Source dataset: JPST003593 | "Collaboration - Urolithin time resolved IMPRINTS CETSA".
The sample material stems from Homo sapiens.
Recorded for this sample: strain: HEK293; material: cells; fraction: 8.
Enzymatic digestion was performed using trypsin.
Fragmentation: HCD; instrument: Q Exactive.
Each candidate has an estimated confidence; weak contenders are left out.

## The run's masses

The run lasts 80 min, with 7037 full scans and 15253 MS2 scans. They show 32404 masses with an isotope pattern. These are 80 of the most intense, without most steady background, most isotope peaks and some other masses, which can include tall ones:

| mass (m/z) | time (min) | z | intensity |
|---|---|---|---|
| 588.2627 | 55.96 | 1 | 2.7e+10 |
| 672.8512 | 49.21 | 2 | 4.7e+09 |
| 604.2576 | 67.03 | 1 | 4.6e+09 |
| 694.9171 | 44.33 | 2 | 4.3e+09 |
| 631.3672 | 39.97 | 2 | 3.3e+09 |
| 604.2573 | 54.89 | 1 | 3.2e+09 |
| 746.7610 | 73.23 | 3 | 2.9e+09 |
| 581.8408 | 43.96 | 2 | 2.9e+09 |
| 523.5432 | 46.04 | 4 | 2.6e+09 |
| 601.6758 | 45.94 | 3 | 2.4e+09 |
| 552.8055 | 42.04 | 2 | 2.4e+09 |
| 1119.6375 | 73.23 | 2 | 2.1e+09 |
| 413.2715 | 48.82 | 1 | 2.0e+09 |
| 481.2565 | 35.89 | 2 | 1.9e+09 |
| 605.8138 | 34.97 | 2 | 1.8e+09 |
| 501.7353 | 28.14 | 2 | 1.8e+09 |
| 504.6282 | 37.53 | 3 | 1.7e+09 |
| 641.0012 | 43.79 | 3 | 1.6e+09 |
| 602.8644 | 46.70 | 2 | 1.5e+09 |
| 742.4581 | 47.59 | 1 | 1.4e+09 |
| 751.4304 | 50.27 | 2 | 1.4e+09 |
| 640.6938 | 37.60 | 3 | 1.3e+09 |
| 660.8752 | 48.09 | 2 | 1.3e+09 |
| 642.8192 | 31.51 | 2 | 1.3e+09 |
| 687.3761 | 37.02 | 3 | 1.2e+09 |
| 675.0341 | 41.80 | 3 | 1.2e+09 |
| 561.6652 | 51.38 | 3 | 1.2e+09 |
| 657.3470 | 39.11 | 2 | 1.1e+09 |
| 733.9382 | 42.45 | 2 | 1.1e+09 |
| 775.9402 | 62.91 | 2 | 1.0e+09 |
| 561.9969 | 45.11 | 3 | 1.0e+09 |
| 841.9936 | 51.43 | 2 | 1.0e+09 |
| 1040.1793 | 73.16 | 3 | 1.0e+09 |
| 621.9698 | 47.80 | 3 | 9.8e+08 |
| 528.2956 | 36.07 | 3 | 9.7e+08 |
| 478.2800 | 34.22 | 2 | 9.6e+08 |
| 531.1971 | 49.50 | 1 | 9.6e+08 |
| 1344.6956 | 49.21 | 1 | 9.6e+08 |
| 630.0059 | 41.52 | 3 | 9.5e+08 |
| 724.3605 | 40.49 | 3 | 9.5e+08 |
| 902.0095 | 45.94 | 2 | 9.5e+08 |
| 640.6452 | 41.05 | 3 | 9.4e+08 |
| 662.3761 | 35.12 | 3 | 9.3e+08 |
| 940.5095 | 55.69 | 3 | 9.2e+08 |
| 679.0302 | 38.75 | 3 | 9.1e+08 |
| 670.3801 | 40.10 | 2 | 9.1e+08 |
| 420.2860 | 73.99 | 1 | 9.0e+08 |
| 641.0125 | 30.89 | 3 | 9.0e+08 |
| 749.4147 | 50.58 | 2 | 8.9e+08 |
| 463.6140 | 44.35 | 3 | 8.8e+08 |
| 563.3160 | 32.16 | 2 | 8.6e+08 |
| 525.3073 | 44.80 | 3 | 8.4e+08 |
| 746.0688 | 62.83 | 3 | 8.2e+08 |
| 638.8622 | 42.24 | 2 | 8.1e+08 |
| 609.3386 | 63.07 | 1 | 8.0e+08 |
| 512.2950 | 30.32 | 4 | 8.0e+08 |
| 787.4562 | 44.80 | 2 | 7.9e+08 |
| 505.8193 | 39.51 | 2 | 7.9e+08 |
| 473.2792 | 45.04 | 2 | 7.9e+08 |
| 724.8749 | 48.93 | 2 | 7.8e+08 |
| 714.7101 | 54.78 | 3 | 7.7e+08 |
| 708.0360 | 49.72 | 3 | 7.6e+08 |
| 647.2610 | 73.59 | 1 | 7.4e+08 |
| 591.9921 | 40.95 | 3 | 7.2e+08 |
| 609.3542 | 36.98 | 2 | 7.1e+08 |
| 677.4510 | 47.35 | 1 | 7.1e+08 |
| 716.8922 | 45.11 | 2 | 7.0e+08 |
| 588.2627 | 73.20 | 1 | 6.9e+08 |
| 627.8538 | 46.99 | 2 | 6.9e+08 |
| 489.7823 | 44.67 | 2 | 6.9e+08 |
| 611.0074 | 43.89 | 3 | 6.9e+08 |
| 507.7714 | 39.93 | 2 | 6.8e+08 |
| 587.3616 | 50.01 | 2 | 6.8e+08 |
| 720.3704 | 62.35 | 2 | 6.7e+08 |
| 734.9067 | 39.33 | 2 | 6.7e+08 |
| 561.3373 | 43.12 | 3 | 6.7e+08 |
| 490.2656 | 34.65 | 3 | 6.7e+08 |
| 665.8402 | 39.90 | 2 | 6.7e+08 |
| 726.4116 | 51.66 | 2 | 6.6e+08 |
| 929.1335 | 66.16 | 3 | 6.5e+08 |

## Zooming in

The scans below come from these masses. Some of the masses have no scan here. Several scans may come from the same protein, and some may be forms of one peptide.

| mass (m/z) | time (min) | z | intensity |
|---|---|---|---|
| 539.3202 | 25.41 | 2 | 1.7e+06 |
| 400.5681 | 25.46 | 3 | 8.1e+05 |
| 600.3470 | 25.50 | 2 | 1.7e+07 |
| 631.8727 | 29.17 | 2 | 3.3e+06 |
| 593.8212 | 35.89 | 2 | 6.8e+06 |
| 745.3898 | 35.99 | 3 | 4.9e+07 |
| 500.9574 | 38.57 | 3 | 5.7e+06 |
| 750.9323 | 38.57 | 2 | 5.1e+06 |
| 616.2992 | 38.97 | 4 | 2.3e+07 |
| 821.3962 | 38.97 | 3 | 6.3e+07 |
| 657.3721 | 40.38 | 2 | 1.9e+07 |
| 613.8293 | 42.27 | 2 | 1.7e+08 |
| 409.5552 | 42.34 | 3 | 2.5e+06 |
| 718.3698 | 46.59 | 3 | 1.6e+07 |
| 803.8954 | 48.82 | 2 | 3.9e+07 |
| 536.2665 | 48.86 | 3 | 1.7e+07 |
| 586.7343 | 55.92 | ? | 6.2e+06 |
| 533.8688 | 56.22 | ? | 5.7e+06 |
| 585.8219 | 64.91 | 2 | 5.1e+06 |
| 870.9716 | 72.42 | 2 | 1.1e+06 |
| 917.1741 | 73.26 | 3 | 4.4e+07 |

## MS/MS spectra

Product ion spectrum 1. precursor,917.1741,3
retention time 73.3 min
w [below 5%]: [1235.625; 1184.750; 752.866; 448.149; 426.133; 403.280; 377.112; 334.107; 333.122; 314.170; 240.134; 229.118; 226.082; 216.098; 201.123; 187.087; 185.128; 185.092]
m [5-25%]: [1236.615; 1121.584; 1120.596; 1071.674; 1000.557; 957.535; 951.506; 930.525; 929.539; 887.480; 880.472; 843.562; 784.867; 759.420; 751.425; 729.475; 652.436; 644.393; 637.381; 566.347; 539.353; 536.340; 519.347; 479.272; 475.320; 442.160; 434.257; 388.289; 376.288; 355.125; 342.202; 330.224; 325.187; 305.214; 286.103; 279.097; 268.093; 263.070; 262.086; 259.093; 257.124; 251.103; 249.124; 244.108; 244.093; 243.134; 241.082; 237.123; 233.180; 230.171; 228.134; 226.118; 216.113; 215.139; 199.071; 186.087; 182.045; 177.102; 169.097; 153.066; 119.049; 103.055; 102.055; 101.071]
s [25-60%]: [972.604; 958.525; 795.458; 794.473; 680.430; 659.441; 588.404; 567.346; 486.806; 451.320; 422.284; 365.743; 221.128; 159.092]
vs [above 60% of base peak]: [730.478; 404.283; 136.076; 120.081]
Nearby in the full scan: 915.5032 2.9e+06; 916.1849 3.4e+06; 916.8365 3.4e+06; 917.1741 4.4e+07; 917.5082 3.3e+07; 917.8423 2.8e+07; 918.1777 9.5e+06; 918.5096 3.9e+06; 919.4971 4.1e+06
Likeliest peptide: [TMTpro]-VAIAALEVLEEENLAENADK[TMTpro] (0.99)
Protein: Ornithine aminotransferase, mitochondrial (OAT, P04181)
Peak annotations:
| m/z | ion |
|---|---|
| 102.055 | imm. E |
| 305.214 | cleaved tag |
| 314.170 | internal ALE |
| 342.202 | internal LEV |
| 376.288 | a(1) |
| 404.283 | b(1) |
| 451.320 | y(1) |
| 475.320 | b(2) |
| 566.347 | y(2) |
| 588.404 | b(3) |
| 637.381 | y(3) |
| 659.441 | b(4) |
| 730.478 | b(5) |
| 751.425 | y(4) |
| 843.562 | b(6) |
| 880.472 | y(5) |
| 951.506 | y(6) |
| 972.604 | b(7) |
| 1071.674 | b(8) |
| 1184.750 | b(9) |

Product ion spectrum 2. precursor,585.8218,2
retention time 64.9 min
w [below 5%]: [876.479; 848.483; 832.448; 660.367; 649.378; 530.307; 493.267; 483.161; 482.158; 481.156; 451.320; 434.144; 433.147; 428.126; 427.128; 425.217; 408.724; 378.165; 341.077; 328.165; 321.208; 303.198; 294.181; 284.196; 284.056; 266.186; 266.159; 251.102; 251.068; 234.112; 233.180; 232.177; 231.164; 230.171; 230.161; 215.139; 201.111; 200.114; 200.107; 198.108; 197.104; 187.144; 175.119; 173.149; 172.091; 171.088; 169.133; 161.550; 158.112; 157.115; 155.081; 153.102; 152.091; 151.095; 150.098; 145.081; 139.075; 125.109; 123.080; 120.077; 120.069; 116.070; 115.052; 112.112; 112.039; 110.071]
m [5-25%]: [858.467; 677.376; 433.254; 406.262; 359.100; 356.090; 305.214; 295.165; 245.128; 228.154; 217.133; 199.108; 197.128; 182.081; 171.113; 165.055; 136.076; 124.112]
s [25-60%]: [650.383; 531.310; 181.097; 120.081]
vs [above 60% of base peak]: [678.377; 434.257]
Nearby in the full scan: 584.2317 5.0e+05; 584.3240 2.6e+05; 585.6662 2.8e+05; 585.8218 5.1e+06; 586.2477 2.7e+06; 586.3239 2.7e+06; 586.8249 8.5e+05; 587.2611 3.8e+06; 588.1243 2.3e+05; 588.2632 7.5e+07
Likeliest peptide: [TMTpro]-EPFPTIY (0.85)
Protein: Asparagine--tRNA ligase, cytoplasmic (NARS1, O43776)
Peak annotations:
| m/z | ion |
|---|---|
| 120.081 | imm. F |
| 136.076 | imm. Y |
| 171.113 | internal PT-CO |
| 181.097 | internal PT-H2O |
| 182.081 | y(1) |
| 187.144 | internal TI-CO |
| 197.128 | internal TI-H2O |
| 199.108 | internal PT |
| 215.139 | internal TI |
| 217.133 | internal PF-CO |
| 245.128 | internal PF |
| 295.165 | y(2) |
| 305.214 | cleaved tag |
| 406.262 | a(1) |
| 434.257 | b(1) |
| 493.267 | y(4) |
| 531.310 | b(2) |
| 650.383 | a(3) |
| 660.367 | b(3)-H2O |
| 678.377 | b(3) |
| 848.483 | a(5) |
| 858.467 | b(5)-H2O |
| 876.479 | b(5) |

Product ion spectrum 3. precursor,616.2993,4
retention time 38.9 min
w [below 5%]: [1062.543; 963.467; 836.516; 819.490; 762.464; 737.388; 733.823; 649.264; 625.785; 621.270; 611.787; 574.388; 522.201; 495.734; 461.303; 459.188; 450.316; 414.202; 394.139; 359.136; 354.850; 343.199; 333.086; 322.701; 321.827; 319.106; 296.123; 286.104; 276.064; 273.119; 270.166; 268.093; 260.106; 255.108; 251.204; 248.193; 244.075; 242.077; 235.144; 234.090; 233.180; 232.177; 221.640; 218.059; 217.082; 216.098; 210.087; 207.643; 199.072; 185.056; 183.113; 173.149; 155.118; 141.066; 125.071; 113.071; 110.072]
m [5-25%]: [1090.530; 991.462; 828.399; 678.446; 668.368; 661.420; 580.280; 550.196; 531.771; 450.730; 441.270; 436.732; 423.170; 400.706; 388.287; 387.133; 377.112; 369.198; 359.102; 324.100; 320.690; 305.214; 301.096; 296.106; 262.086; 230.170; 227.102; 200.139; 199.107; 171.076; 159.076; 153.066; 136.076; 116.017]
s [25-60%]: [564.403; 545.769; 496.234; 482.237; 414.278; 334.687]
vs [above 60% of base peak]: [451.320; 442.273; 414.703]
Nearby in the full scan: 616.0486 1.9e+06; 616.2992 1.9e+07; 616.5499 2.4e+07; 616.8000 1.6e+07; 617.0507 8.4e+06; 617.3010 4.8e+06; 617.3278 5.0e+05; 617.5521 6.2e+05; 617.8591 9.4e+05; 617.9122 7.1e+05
Likeliest peptide: [TMTpro]-HPEC[Carbamidomethyl]YVC[Carbamidomethyl]TDC[Carbamidomethyl]GTNLK[TMTpro] (0.99)
Protein: PDZ and LIM domain protein 1 (PDLIM1, O00151)
Peak annotations:
| m/z | ion |
|---|---|
| 110.072 | imm. H |
| 136.076 | imm. Y |
| 141.066 | internal GT-H2O |
| 159.076 | internal GT |
| 199.072 | internal TD-H2O |
| 199.107 | internal PE-CO |
| 216.098 | internal TN |
| 217.082 | internal TD |
| 218.059 | internal C[Carbamidomethyl]G |
| 221.640 | b(1)²⁺ |
| 227.102 | internal PE |
| 234.090 | internal C[Carbamidomethyl]T-CO |
| 244.075 | internal C[Carbamidomethyl]T-H2O |
| 255.108 | internal GTN-H2O |
| 260.106 | internal VC[Carbamidomethyl] |
| 262.086 | internal C[Carbamidomethyl]T |
| 270.166 | b(2)²⁺ |
| 273.119 | internal GTN |
| 276.064 | internal DC[Carbamidomethyl] |
| 296.106 | internal C[Carbamidomethyl]Y-CO |
| 301.096 | internal C[Carbamidomethyl]GT-H2O |
| 305.214 | cleaved tag |
| 319.106 | internal C[Carbamidomethyl]GT |
| 324.100 | internal C[Carbamidomethyl]Y |
| 333.086 | internal DC[Carbamidomethyl]G |
| 334.687 | b(3)²⁺ |
| 359.102 | internal C[Carbamidomethyl]TD-H2O |
| 377.112 | internal C[Carbamidomethyl]TD |
| 387.133 | internal PEC[Carbamidomethyl] |
| 414.278 | a(1) |
| 414.703 | b(4)²⁺ |
| 423.170 | internal C[Carbamidomethyl]YV |
| 442.273 | b(1) |
| 451.320 | y(1) |
| 496.234 | b(5)²⁺ |
| 545.769 | b(6)²⁺ |
| 550.196 | internal PEC[Carbamidomethyl]Y |
| 564.403 | y(2) |
| 625.785 | b(7)²⁺ |
| 649.264 | internal PEC[Carbamidomethyl]YV |
| 661.420 | y(3)-NH3 |
| 668.368 | b(3) |
| 678.446 | y(3) |
| 733.823 | b(9)²⁺ |
| 762.464 | y(4)-NH3 |
| 819.490 | y(5)-NH3 |
| 828.399 | b(4) |
| 836.516 | y(5) |
| 963.467 | a(5) |
| 991.462 | b(5) |
| 1090.530 | b(6) |

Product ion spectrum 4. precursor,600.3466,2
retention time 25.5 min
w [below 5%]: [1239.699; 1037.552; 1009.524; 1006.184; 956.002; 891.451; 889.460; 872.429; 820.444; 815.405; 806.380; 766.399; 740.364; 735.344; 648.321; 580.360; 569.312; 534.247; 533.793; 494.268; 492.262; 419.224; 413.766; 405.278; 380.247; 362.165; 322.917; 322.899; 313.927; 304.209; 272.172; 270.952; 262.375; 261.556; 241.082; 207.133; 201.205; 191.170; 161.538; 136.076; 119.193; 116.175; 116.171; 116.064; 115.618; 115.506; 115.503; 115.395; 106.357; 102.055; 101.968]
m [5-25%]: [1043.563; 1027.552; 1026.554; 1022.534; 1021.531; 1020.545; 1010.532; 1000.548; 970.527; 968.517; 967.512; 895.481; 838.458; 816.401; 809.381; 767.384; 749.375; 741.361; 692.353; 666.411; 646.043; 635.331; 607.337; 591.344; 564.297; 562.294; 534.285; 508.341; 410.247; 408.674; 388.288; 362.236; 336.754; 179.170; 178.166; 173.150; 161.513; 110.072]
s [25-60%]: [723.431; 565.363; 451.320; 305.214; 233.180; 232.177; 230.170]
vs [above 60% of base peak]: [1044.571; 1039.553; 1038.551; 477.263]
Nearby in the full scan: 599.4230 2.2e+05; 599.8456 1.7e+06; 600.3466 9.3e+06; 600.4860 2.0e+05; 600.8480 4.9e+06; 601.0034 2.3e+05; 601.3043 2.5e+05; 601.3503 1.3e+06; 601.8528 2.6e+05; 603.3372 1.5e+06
Likeliest peptide: [TMTpro]-GDGTGGK[TMTpro] (0.99)
Protein: Peptidyl-prolyl cis-trans isomerase B (PPIB, P23284)
Peak annotations:
| m/z | ion |
|---|---|
| 305.214 | cleaved tag |
| 362.236 | b(1) |
| 451.320 | y(1) |
| 477.263 | b(2) |
| 508.341 | y(2) |
| 534.285 | b(3) |
| 565.363 | y(3) |
| 591.344 | precursor-H2O²⁺ |
| 607.337 | a(4) |
| 635.331 | b(4) |
| 666.411 | y(4) |
| 692.353 | b(5) |
| 723.431 | y(5) |
| 749.375 | b(6) |
| 820.444 | y(6)-H2O |
| 838.458 | y(6) |

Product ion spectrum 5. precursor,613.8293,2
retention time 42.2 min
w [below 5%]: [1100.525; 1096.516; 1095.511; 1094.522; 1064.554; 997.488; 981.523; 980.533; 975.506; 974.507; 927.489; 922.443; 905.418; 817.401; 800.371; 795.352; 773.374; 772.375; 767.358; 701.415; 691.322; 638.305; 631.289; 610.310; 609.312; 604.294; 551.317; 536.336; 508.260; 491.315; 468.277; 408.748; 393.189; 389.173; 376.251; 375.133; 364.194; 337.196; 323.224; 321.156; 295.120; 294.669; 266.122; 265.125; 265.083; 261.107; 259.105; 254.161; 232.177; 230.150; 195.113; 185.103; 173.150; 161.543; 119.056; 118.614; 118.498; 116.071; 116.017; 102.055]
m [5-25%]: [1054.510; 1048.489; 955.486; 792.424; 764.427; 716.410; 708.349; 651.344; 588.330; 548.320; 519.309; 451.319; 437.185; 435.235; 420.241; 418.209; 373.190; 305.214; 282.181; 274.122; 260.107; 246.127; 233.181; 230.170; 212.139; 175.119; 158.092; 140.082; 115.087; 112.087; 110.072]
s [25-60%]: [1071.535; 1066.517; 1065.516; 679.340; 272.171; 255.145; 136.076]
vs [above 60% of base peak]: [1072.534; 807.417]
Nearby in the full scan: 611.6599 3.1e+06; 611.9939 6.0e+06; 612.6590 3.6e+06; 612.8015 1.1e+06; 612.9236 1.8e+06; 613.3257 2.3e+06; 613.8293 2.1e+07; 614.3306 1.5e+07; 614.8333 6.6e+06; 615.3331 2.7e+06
Likeliest peptide: [TMTpro]-DVC[Carbamidomethyl]LYPR (0.99)
Protein: Asparagine--tRNA ligase, cytoplasmic (NARS1, O43776)
Peak annotations:
| m/z | ion |
|---|---|
| 112.087 | imm. R-NH3 |
| 136.076 | imm. Y |
| 158.092 | y(1)-NH3 |
| 175.119 | y(1) |
| 246.127 | internal C[Carbamidomethyl]L-CO |
| 254.161 | y(2)-H2O |
| 255.145 | y(2)-NH3 |
| 260.107 | internal VC[Carbamidomethyl] |
| 272.171 | y(2) |
| 274.122 | internal C[Carbamidomethyl]L |
| 305.214 | cleaved tag |
| 373.190 | internal VC[Carbamidomethyl]L |
| 418.209 | y(3)-NH3 |
| 420.241 | b(1) |
| 435.235 | y(3) |
| 437.185 | internal C[Carbamidomethyl]LY |
| 491.315 | a(2) |
| 519.309 | b(2) |
| 548.320 | y(4) |
| 651.344 | a(3) |
| 679.340 | b(3) |
| 691.322 | y(5)-NH3 |
| 708.349 | y(5) |
| 764.427 | a(4) |
| 792.424 | b(4) |
| 807.417 | y(6) |
| 927.489 | a(5) |
| 955.486 | b(5) |

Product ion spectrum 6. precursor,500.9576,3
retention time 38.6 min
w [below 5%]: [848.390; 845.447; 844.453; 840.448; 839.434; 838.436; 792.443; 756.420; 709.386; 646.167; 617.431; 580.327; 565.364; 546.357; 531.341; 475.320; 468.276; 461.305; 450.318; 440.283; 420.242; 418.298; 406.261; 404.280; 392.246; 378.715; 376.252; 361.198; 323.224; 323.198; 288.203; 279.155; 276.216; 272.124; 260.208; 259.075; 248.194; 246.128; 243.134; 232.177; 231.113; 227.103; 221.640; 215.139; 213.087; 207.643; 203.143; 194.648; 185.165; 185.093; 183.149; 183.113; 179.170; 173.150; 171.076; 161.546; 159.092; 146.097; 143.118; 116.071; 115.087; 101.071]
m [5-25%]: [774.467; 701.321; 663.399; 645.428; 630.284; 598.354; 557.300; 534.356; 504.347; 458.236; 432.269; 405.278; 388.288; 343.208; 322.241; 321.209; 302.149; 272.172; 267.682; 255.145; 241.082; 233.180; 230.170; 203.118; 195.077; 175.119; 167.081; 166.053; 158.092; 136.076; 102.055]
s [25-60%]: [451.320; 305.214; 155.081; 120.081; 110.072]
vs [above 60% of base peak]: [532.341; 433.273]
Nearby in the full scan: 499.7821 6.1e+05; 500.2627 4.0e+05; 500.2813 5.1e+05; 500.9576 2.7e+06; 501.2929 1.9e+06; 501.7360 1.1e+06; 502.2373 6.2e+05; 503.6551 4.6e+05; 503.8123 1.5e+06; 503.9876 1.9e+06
Likeliest peptide: [TMTpro]-QVLEEM[Oxidation]K[TMTpro] (0.99)
Protein: DNA replication complex GINS protein PSF1 (GINS1, Q14691)
Peak annotations:
| m/z | ion |
|---|---|
| 101.071 | imm. Q |
| 102.055 | imm. E |
| 305.214 | cleaved tag |
| 405.278 | a(1) |
| 433.273 | b(1) |
| 451.320 | y(1) |
| 504.347 | a(2) |
| 532.341 | b(2) |
| 534.356 | y(2)-CH4SO |
| 598.354 | y(2) |
| 617.431 | a(3) |
| 645.428 | b(3) |
| 663.399 | y(3)-CH4SO |
| 709.386 | y(3)-H2O |
| 774.467 | b(4) |
| 792.443 | y(4)-CH4SO |
| 838.436 | y(4)-H2O |

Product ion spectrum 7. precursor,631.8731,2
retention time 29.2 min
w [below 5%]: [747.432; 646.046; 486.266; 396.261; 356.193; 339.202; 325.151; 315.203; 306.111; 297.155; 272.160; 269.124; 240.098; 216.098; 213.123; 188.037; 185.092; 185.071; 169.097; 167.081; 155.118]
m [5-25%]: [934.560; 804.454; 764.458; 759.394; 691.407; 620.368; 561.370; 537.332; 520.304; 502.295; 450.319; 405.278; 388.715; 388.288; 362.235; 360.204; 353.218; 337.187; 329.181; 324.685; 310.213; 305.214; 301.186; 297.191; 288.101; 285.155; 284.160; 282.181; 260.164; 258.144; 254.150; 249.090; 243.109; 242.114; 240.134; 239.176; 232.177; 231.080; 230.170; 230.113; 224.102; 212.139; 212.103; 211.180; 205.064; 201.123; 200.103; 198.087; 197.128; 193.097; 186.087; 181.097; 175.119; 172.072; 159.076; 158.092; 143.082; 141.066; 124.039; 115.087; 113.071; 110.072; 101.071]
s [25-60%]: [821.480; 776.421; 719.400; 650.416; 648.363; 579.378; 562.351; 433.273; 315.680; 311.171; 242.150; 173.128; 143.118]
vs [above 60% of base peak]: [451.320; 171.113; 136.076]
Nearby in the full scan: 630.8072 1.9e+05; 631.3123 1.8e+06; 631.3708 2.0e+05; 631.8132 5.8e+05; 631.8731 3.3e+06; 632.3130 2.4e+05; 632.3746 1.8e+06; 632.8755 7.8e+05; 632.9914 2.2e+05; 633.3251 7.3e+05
Likeliest peptide: VAASIGNAQK[TMTpro] (0.99)
Protein: PDZ and LIM domain protein 1 (PDLIM1, O00151)
Peak annotations:
| m/z | ion |
|---|---|
| 101.071 | imm. Q |
| 143.118 | a(2) |
| 171.113 | b(2) |
| 212.103 | internal AAS-H2O |
| 230.113 | internal AAS |
| 240.134 | internal SIG-H2O |
| 242.150 | b(3) |
| 243.109 | internal GNA |
| 254.150 | internal ASI-H2O |
| 258.144 | internal SIG |
| 272.160 | internal ASI |
| 285.155 | internal IGN |
| 301.186 | a(4) |
| 305.214 | cleaved tag |
| 311.171 | b(4)-H2O |
| 329.181 | b(4) |
| 356.193 | internal IGNA |
| 451.320 | y(1) |
| 502.295 | y(7)-H2O²⁺ |
| 561.370 | y(2)-H2O |
| 562.351 | y(2)-NH3 |
| 579.378 | y(2) |
| 650.416 | y(3) |
| 747.432 | y(4)-NH3 |
| 764.458 | y(4) |
| 804.454 | y(5)-NH3 |
| 821.480 | y(5) |
| 934.560 | y(6) |

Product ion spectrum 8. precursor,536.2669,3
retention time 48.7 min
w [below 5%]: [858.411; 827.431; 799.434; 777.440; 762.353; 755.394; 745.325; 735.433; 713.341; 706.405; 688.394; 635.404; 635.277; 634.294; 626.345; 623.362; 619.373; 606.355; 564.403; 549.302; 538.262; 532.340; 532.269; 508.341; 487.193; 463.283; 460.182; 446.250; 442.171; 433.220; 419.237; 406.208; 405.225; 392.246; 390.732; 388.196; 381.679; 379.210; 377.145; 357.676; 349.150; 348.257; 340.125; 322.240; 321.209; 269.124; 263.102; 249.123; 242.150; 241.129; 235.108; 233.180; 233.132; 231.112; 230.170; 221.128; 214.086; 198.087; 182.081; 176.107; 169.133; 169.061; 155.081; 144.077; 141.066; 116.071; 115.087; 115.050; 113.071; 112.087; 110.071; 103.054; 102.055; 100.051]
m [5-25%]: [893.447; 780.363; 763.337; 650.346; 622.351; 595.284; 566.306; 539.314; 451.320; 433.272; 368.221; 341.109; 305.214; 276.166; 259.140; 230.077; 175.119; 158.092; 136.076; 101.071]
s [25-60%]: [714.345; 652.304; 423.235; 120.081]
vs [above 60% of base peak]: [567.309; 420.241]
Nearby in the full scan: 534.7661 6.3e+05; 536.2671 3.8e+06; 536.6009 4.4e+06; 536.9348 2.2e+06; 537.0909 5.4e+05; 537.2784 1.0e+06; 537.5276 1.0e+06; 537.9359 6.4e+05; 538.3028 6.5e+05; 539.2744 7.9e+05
Likeliest peptide: [TMTpro]-DFM[Oxidation]IQGGDFTR (0.99)
Protein: Peptidyl-prolyl cis-trans isomerase B (PPIB, P23284)
Peak annotations:
| m/z | ion |
|---|---|
| 101.071 | imm. Q |
| 112.087 | imm. R-NH3 |
| 115.050 | internal GG |
| 120.081 | imm. F |
| 158.092 | y(1)-NH3 |
| 175.119 | y(1) |
| 221.128 | internal FT-CO |
| 230.077 | internal GGD |
| 231.112 | internal FT-H2O |
| 235.108 | internal DF-CO |
| 242.150 | internal IQ |
| 249.123 | internal FT |
| 259.140 | y(2)-NH3 |
| 263.102 | internal DF |
| 276.166 | y(2) |
| 305.214 | cleaved tag |
| 377.145 | internal GGDF |
| 381.679 | y(7)-H2O²⁺ |
| 392.246 | a(1) |
| 405.225 | y(3)-H2O |
| 406.208 | y(3)-NH3 |
| 420.241 | b(1) |
| 423.235 | y(3) |
| 538.262 | y(4) |
| 539.314 | a(2) |
| 549.302 | b(2)-H2O |
| 567.309 | b(2) |
| 595.284 | y(5) |
| 634.294 | y(6)-H2O |
| 635.277 | y(6)-NH3 |
| 650.346 | b(3)-CH4SO |
| 652.304 | y(6) |
| 714.345 | b(3) |
| 762.353 | y(7)-H2O |
| 763.337 | y(7)-NH3 |
| 780.363 | y(7) |
| 799.434 | a(4) |
| 827.431 | b(4) |
| 893.447 | y(8) |

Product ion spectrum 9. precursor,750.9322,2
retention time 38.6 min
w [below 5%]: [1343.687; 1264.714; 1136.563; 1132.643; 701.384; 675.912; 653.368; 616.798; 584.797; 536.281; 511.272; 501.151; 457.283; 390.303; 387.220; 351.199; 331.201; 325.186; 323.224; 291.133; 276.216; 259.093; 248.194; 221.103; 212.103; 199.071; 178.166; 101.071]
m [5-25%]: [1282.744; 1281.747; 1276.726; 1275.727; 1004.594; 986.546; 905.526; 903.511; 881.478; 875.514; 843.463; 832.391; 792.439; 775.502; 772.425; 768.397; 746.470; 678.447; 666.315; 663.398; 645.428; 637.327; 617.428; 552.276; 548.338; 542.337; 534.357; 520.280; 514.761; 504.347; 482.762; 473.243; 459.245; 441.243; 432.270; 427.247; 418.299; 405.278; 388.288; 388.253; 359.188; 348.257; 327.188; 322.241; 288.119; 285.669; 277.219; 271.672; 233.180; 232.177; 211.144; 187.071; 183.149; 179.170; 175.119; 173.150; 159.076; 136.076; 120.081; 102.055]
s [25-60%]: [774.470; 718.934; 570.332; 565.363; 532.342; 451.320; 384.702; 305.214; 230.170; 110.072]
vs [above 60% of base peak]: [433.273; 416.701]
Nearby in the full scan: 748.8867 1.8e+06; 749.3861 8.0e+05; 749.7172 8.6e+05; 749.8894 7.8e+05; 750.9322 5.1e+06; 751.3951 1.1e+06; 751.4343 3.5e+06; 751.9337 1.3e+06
The same neutral mass as scan 6, at another charge and at about the same time. The peaks in common include scan 6's b(1), b(2), b(3), b(4) and y(1).
Likeliest peptide: [TMTpro]-QVLEEM[Oxidation]K[TMTpro] (0.98)
Protein: DNA replication complex GINS protein PSF1 (GINS1, Q14691)
Peak annotations:
| m/z | ion |
|---|---|
| 101.071 | imm. Q |
| 102.055 | imm. E |
| 305.214 | cleaved tag |
| 405.278 | a(1) |
| 433.273 | b(1) |
| 451.320 | y(1) |
| 504.347 | a(2) |
| 532.342 | b(2) |
| 534.357 | y(2)-CH4SO |
| 617.428 | a(3) |
| 645.428 | b(3) |
| 663.398 | y(3)-CH4SO |
| 718.934 | precursor-CH4SO²⁺ |
| 746.470 | a(4) |
| 774.470 | b(4) |
| 792.439 | y(4)-CH4SO |
| 875.514 | a(5) |
| 903.511 | b(5) |
| 905.526 | y(5)-CH4SO |
| 986.546 | b(6)-CH4SO |
| 1004.594 | y(6)-CH4SO |

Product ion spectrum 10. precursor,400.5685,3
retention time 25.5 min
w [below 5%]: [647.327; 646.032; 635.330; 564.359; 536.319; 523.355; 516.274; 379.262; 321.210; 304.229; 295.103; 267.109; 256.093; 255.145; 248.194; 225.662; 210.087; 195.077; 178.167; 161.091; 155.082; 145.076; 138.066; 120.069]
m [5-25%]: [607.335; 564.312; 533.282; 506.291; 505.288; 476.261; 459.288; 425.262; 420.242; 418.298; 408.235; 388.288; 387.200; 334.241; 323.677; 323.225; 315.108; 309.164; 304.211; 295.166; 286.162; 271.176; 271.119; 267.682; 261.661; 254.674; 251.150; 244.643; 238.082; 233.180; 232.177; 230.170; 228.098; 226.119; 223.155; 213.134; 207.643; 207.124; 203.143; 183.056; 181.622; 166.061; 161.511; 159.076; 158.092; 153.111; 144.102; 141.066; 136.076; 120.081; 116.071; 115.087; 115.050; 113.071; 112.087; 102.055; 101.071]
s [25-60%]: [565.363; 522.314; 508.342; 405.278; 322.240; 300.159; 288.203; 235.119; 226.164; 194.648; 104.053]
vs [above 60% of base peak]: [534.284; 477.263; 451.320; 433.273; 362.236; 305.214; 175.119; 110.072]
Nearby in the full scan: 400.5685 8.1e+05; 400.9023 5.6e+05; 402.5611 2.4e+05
The same neutral mass as scan 4, at another charge and at about the same time. The peaks in common include scan 4's b(1), b(2), b(3), b(4), y(1), y(2) and y(3).
Likeliest peptide: [TMTpro]-GDGTGGK[TMTpro] (0.99)
Protein: Peptidyl-prolyl cis-trans isomerase B (PPIB, P23284)
Peak annotations:
| m/z | ion |
|---|---|
| 226.164 | y(1)²⁺ |
| 254.674 | y(2)²⁺ |
| 305.214 | cleaved tag |
| 334.241 | a(1) |
| 362.236 | b(1) |
| 451.320 | y(1) |
| 477.263 | b(2) |
| 506.291 | a(3) |
| 508.342 | y(2) |
| 516.274 | b(3)-H2O |
| 534.284 | b(3) |
| 565.363 | y(3) |
| 607.335 | a(4) |
| 635.330 | b(4) |

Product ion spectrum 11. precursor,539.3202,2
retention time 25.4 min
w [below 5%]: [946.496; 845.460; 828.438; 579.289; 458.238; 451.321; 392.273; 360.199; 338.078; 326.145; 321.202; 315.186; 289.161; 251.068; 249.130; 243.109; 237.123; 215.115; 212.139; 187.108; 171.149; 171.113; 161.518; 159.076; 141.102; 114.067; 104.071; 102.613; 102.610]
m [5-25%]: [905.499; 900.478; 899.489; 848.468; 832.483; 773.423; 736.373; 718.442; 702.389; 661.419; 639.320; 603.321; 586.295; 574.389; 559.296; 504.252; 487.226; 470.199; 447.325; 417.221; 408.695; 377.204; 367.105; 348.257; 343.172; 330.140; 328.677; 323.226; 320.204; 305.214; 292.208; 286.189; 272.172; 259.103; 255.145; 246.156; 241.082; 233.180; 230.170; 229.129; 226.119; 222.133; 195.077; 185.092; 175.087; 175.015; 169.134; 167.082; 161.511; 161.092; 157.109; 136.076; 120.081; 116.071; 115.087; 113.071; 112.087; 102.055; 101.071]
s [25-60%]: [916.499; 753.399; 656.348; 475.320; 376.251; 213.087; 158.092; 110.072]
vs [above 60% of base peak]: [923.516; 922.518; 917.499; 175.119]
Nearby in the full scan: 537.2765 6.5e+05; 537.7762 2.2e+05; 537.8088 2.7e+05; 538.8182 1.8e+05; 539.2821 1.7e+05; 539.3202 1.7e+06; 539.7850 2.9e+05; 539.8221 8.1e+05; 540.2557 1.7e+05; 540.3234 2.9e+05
Likeliest peptide: [TMTpro]-AVVSGNAR (0.99)
Protein: Nucleolar protein 11 (NOL11, Q9H8H0)
Peak annotations:
| m/z | ion |
|---|---|
| 112.087 | imm. R-NH3 |
| 157.109 | y(1)-H2O |
| 158.092 | y(1)-NH3 |
| 175.119 | y(1) |
| 229.129 | y(2)-NH3 |
| 243.109 | internal GNA |
| 246.156 | y(2) |
| 259.103 | internal SGN |
| 305.214 | cleaved tag |
| 330.140 | internal SGNA |
| 343.172 | y(3)-NH3 |
| 348.257 | a(1) |
| 360.199 | y(3) |
| 376.251 | b(1) |
| 417.221 | y(4) |
| 447.325 | a(2) |
| 475.320 | b(2) |
| 487.226 | y(5)-NH3 |
| 504.252 | y(5) |
| 574.389 | b(3) |
| 586.295 | y(6)-NH3 |
| 603.321 | y(6) |
| 661.419 | b(4) |
| 702.389 | y(7) |
| 718.442 | b(5) |
| 832.483 | b(6) |

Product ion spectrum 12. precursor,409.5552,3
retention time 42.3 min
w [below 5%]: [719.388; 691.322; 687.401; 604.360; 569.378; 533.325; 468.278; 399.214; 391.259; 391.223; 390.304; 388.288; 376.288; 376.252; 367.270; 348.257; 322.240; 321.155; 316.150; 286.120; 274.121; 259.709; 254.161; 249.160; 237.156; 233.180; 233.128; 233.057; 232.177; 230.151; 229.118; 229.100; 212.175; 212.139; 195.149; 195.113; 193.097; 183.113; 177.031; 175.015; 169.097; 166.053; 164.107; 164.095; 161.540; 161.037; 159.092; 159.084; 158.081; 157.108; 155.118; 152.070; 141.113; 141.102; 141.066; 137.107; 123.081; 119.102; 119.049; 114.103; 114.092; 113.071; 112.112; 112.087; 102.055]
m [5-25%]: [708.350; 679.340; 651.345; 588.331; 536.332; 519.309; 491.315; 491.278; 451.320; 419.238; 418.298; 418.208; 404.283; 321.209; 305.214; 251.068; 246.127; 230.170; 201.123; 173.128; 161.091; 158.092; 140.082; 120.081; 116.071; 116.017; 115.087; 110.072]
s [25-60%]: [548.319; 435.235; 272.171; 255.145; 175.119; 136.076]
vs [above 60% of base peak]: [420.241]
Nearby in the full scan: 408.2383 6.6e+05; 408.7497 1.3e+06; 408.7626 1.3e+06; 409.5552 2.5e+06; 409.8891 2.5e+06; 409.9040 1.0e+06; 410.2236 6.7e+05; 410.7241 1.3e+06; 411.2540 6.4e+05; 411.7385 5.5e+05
The same neutral mass as scan 5, at another charge and at about the same time. The peaks in common include scan 5's b(1), b(2), b(3), y(1), y(2), y(3), y(4) and y(5).
Likeliest peptide: [TMTpro]-DVC[Carbamidomethyl]LYPR (0.99)
Protein: Asparagine--tRNA ligase, cytoplasmic (NARS1, O43776)
Peak annotations:
| m/z | ion |
|---|---|
| 112.087 | imm. R-NH3 |
| 136.076 | imm. Y |
| 157.108 | y(1)-H2O |
| 158.092 | y(1)-NH3 |
| 175.119 | y(1) |
| 246.127 | internal C[Carbamidomethyl]L-CO |
| 254.161 | y(2)-H2O |
| 255.145 | y(2)-NH3 |
| 272.171 | y(2) |
| 274.121 | internal C[Carbamidomethyl]L |
| 305.214 | cleaved tag |
| 418.208 | y(3)-NH3 |
| 420.241 | b(1) |
| 435.235 | y(3) |
| 491.315 | a(2) |
| 519.309 | b(2) |
| 548.319 | y(4) |
| 651.345 | a(3) |
| 679.340 | b(3) |
| 691.322 | y(5)-NH3 |
| 708.350 | y(5) |

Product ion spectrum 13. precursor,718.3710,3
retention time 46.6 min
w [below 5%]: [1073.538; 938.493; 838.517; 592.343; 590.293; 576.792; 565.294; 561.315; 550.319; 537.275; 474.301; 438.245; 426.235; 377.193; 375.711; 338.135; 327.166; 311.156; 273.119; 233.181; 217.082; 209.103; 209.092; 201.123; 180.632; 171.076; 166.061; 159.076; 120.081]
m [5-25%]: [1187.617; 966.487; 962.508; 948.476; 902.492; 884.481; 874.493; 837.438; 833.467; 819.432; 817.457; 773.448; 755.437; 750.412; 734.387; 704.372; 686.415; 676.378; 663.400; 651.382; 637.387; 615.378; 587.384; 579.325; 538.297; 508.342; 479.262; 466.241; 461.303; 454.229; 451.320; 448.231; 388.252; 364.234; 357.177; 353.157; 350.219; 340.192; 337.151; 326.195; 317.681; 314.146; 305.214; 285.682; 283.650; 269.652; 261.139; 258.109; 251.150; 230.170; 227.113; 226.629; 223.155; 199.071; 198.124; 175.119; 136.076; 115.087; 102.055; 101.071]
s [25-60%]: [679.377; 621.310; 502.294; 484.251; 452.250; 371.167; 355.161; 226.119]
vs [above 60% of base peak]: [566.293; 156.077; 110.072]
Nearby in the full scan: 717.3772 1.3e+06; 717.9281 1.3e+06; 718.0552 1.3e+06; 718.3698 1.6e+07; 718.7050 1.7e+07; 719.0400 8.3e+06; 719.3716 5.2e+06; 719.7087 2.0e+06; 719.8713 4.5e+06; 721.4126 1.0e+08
Likeliest peptide: [TMTpro]-M[Oxidation]NLASEPQEVLHIGSAH (0.99)
Protein: PDZ and LIM domain protein 1 (PDLIM1, O00151)
Peak annotations:
| m/z | ion |
|---|---|
| 101.071 | imm. Q |
| 102.055 | imm. E |
| 110.072 | imm. H |
| 156.077 | y(1) |
| 159.076 | internal AS |
| 198.124 | internal PQ-CO |
| 199.071 | internal SE-H2O |
| 209.103 | y(2)-H2O |
| 217.082 | internal SE |
| 223.155 | internal LH-CO |
| 226.119 | internal PQ |
| 227.113 | y(2) |
| 251.150 | internal LH |
| 258.109 | internal QE |
| 305.214 | cleaved tag |
| 311.156 | y(6)²⁺ |
| 314.146 | y(3) |
| 337.151 | internal EPQ-H2O |
| 350.219 | internal VLH |
| 353.157 | y(4)-H2O |
| 355.161 | internal EPQ |
| 357.177 | internal QEV |
| 364.234 | internal LHI |
| 371.167 | y(4) |
| 452.250 | b(1) |
| 454.229 | internal PQEV |
| 466.241 | y(5)-H2O |
| 479.262 | internal EVLH |
| 484.251 | y(5) |
| 502.294 | b(2)-CH4SO |
| 537.275 | y(10)-NH3²⁺ |
| 538.297 | a(2) |
| 566.293 | b(2) |
| 615.378 | b(3)-CH4SO |
| 621.310 | y(6) |
| 651.382 | a(3) |
| 679.377 | b(3) |
| 686.415 | b(4)-CH4SO |
| 704.372 | internal PQEVLH |
| 750.412 | b(4) |
| 773.448 | b(5)-CH4SO |
| 819.432 | b(5)-H2O |
| 833.467 | y(8) |
| 837.438 | b(5) |
| 902.492 | b(6)-CH4SO |
| 938.493 | a(6) |
| 948.476 | b(6)-H2O |
| 962.508 | y(9) |
| 966.487 | b(6) |
| 1073.538 | y(10)-NH3 |
| 1187.617 | y(11) |

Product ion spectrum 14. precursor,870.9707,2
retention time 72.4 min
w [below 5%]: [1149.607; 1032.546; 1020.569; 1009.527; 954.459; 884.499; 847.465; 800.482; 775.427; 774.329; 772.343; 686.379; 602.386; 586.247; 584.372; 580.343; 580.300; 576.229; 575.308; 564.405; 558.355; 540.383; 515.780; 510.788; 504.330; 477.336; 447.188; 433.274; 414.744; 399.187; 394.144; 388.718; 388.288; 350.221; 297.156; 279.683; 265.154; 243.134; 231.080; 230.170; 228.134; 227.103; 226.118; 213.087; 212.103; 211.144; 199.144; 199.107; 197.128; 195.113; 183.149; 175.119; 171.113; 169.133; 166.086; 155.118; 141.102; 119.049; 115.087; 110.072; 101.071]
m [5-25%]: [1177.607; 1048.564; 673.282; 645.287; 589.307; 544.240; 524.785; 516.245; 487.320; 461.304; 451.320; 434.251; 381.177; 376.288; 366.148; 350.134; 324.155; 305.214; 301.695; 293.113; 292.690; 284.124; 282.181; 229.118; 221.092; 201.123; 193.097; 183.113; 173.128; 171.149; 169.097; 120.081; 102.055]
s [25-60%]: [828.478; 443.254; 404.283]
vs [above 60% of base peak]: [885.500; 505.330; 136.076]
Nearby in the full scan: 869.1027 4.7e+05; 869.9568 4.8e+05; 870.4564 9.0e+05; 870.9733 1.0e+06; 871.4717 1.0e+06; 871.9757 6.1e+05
Likeliest peptide: [TMTpro]-VTPPEGYEVVTVF (0.99)
Protein: PDZ and LIM domain protein 1 (PDLIM1, O00151)
Peak annotations:
| m/z | ion |
|---|---|
| 102.055 | imm. E |
| 120.081 | imm. F |
| 136.076 | imm. Y |
| 166.086 | y(1) |
| 171.113 | internal TP-CO |
| 171.149 | internal VV-CO |
| 173.128 | internal VT-CO |
| 183.113 | internal VT-H2O |
| 193.097 | internal GY-CO |
| 195.113 | internal PP |
| 199.107 | internal TP |
| 199.144 | internal VV |
| 201.123 | internal VT |
| 221.092 | internal GY |
| 227.103 | internal PE |
| 229.118 | internal EV |
| 265.154 | y(2) |
| 284.124 | internal PEG |
| 293.113 | internal YE |
| 305.214 | cleaved tag |
| 324.155 | internal PPE |
| 350.134 | internal EGY |
| 376.288 | a(1) |
| 381.177 | internal PPEG |
| 404.283 | b(1) |
| 447.188 | internal PEGY |
| 477.336 | a(2) |
| 487.320 | b(2)-H2O |
| 505.330 | b(2) |
| 544.240 | internal PPEGY |
| 576.229 | internal PEGYE |
| 584.372 | b(3)-H2O |
| 602.386 | b(3) |
| 673.282 | internal PPEGYE |
| 800.482 | a(5) |
| 828.478 | b(5) |
| 885.500 | b(6) |
| 1020.569 | a(7) |
| 1048.564 | b(7) |
| 1149.607 | a(8) |
| 1177.607 | b(8) |

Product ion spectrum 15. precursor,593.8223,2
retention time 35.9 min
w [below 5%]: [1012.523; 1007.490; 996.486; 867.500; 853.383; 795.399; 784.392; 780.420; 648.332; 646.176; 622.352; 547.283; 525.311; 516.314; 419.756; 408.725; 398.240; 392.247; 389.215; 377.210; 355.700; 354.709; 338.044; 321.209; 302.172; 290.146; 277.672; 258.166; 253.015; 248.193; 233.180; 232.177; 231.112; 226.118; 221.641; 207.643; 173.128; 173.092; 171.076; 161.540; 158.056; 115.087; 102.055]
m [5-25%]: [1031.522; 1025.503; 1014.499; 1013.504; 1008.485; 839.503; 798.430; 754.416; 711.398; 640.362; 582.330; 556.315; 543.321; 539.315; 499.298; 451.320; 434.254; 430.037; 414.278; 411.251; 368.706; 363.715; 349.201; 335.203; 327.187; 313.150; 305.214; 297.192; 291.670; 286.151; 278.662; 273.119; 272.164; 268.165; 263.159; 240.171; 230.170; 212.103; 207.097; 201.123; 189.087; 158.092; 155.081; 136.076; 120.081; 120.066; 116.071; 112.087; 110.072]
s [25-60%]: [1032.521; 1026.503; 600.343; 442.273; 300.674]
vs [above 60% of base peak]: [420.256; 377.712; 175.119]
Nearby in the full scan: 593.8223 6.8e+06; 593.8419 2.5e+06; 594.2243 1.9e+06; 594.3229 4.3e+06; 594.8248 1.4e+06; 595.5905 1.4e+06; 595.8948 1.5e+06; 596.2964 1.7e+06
Likeliest peptide: [TMTpro]-SFTASVDR (0.90)
Protein: Nucleolar protein 11 (NOL11, Q9H8H0)
Peak annotations:
| m/z | ion |
|---|---|
| 112.087 | imm. R-NH3 |
| 120.081 | imm. F |
| 158.092 | y(1)-NH3 |
| 175.119 | y(1) |
| 273.119 | y(2)-NH3 |
| 290.146 | y(2) |
| 305.214 | cleaved tag |
| 389.215 | y(3) |
| 392.247 | b(1) |
| 539.315 | b(2) |
| 547.283 | y(5) |
| 622.352 | b(3)-H2O |
| 640.362 | b(3) |
| 648.332 | y(6) |
| 711.398 | b(4) |
| 780.420 | b(5)-H2O |
| 795.399 | y(7) |
| 798.430 | b(5) |
| 1012.523 | b(7) |

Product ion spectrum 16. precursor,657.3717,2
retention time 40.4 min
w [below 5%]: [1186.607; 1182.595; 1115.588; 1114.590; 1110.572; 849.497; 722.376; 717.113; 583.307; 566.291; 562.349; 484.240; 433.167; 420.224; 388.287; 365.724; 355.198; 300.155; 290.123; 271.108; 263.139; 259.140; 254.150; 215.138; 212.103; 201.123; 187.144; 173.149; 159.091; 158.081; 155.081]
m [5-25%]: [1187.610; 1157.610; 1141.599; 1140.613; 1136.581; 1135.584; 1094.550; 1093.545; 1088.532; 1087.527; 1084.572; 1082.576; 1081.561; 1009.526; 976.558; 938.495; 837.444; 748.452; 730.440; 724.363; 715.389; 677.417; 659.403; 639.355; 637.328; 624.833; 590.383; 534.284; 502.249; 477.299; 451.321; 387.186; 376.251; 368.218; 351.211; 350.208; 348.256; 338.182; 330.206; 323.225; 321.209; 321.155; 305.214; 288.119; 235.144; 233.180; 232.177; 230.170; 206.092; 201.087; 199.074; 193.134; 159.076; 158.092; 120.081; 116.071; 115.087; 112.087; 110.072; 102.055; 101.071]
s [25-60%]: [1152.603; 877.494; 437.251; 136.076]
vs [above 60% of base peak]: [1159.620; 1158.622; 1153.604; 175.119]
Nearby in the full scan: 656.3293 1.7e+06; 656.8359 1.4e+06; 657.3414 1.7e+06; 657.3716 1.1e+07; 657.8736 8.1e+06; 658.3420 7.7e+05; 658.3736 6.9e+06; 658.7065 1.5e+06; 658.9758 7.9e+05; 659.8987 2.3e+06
Likeliest peptide: [TMTpro]-ATLSAEVYR (0.99)
Protein: Nucleolar protein 11 (NOL11, Q9H8H0)
Peak annotations:
| m/z | ion |
|---|---|
| 102.055 | imm. E |
| 112.087 | imm. R-NH3 |
| 136.076 | imm. Y |
| 158.092 | y(1)-NH3 |
| 175.119 | y(1) |
| 288.119 | internal SAE |
| 300.155 | internal AEV |
| 305.214 | cleaved tag |
| 321.155 | y(2)-NH3 |
| 338.182 | y(2) |
| 348.256 | a(1) |
| 376.251 | b(1) |
| 387.186 | internal SAEV |
| 420.224 | y(3)-NH3 |
| 437.251 | y(3) |
| 477.299 | b(2) |
| 566.291 | y(4) |
| 590.383 | b(3) |
| 637.328 | y(5) |
| 659.403 | b(4)-H2O |
| 677.417 | b(4) |
| 724.363 | y(6) |
| 730.440 | b(5)-H2O |
| 748.452 | b(5) |
| 837.444 | y(7) |
| 849.497 | a(6) |
| 877.494 | b(6) |
| 938.495 | y(8) |
| 976.558 | b(7) |

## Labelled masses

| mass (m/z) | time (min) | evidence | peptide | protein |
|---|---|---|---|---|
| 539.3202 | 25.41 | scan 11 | [TMTpro]-AVVSGNAR | NOL11 |
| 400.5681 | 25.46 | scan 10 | [TMTpro]-GDGTGGK[TMTpro] | PPIB |
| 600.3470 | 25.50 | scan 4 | [TMTpro]-GDGTGGK[TMTpro] | PPIB |
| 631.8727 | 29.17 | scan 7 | VAASIGNAQK[TMTpro] | PDLIM1 |
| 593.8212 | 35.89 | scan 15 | [TMTpro]-SFTASVDR | NOL11 |
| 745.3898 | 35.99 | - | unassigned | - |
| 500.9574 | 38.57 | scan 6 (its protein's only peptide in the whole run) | [TMTpro]-QVLEEM[Oxidation]K[TMTpro] | GINS1 (rests on one peptide) |
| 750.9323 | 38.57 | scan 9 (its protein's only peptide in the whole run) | [TMTpro]-QVLEEM[Oxidation]K[TMTpro] | GINS1 (rests on one peptide) |
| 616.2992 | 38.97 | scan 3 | [TMTpro]-HPEC[Carbamidomethyl]YVC[Carbamidomethyl]TDC[Carbamidomethyl]GTNLK[TMTpro] | PDLIM1 |
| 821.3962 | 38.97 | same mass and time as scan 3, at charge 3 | [TMTpro]-HPEC[Carbamidomethyl]YVC[Carbamidomethyl]TDC[Carbamidomethyl]GTNLK[TMTpro] | PDLIM1 |
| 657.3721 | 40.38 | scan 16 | [TMTpro]-ATLSAEVYR | NOL11 |
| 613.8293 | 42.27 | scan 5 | [TMTpro]-DVC[Carbamidomethyl]LYPR | NARS1 |
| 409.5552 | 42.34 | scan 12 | [TMTpro]-DVC[Carbamidomethyl]LYPR | NARS1 |
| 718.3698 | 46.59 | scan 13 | [TMTpro]-M[Oxidation]NLASEPQEVLHIGSAH | PDLIM1 |
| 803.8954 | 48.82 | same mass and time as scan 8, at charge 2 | [TMTpro]-DFM[Oxidation]IQGGDFTR | PPIB |
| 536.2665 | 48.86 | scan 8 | [TMTpro]-DFM[Oxidation]IQGGDFTR | PPIB |
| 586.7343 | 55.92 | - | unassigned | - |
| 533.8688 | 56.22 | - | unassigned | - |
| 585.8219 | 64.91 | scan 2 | [TMTpro]-EPFPTIY | NARS1 |
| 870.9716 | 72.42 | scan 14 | [TMTpro]-VTPPEGYEVVTVF | PDLIM1 |
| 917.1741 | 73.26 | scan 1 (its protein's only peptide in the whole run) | [TMTpro]-VAIAALEVLEEENLAENADK[TMTpro] | OAT (rests on one peptide) |

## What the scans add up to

- Scans 2, 5 and 12: 2 peptides of Asparagine--tRNA ligase, cytoplasmic (NARS1, O43776). These scans cover residues 39-45 and 535-541 of its 548 residues.
- Scans 3, 7, 13 and 14: 4 peptides of PDZ and LIM domain protein 1 (PDLIM1, O00151). These scans cover residues 104-120, 247-256, 280-294 and 315-327 of its 329 residues.
- Scans 4, 8 and 10: 2 peptides of Peptidyl-prolyl cis-trans isomerase B (PPIB, P23284). These scans cover residues 99-116 of its 216 residues.
- Scans 11, 15 and 16: 3 peptides of Nucleolar protein 11 (NOL11, Q9H8H0). These scans cover residues 103-111, 206-213 and 253-260 of its 719 residues.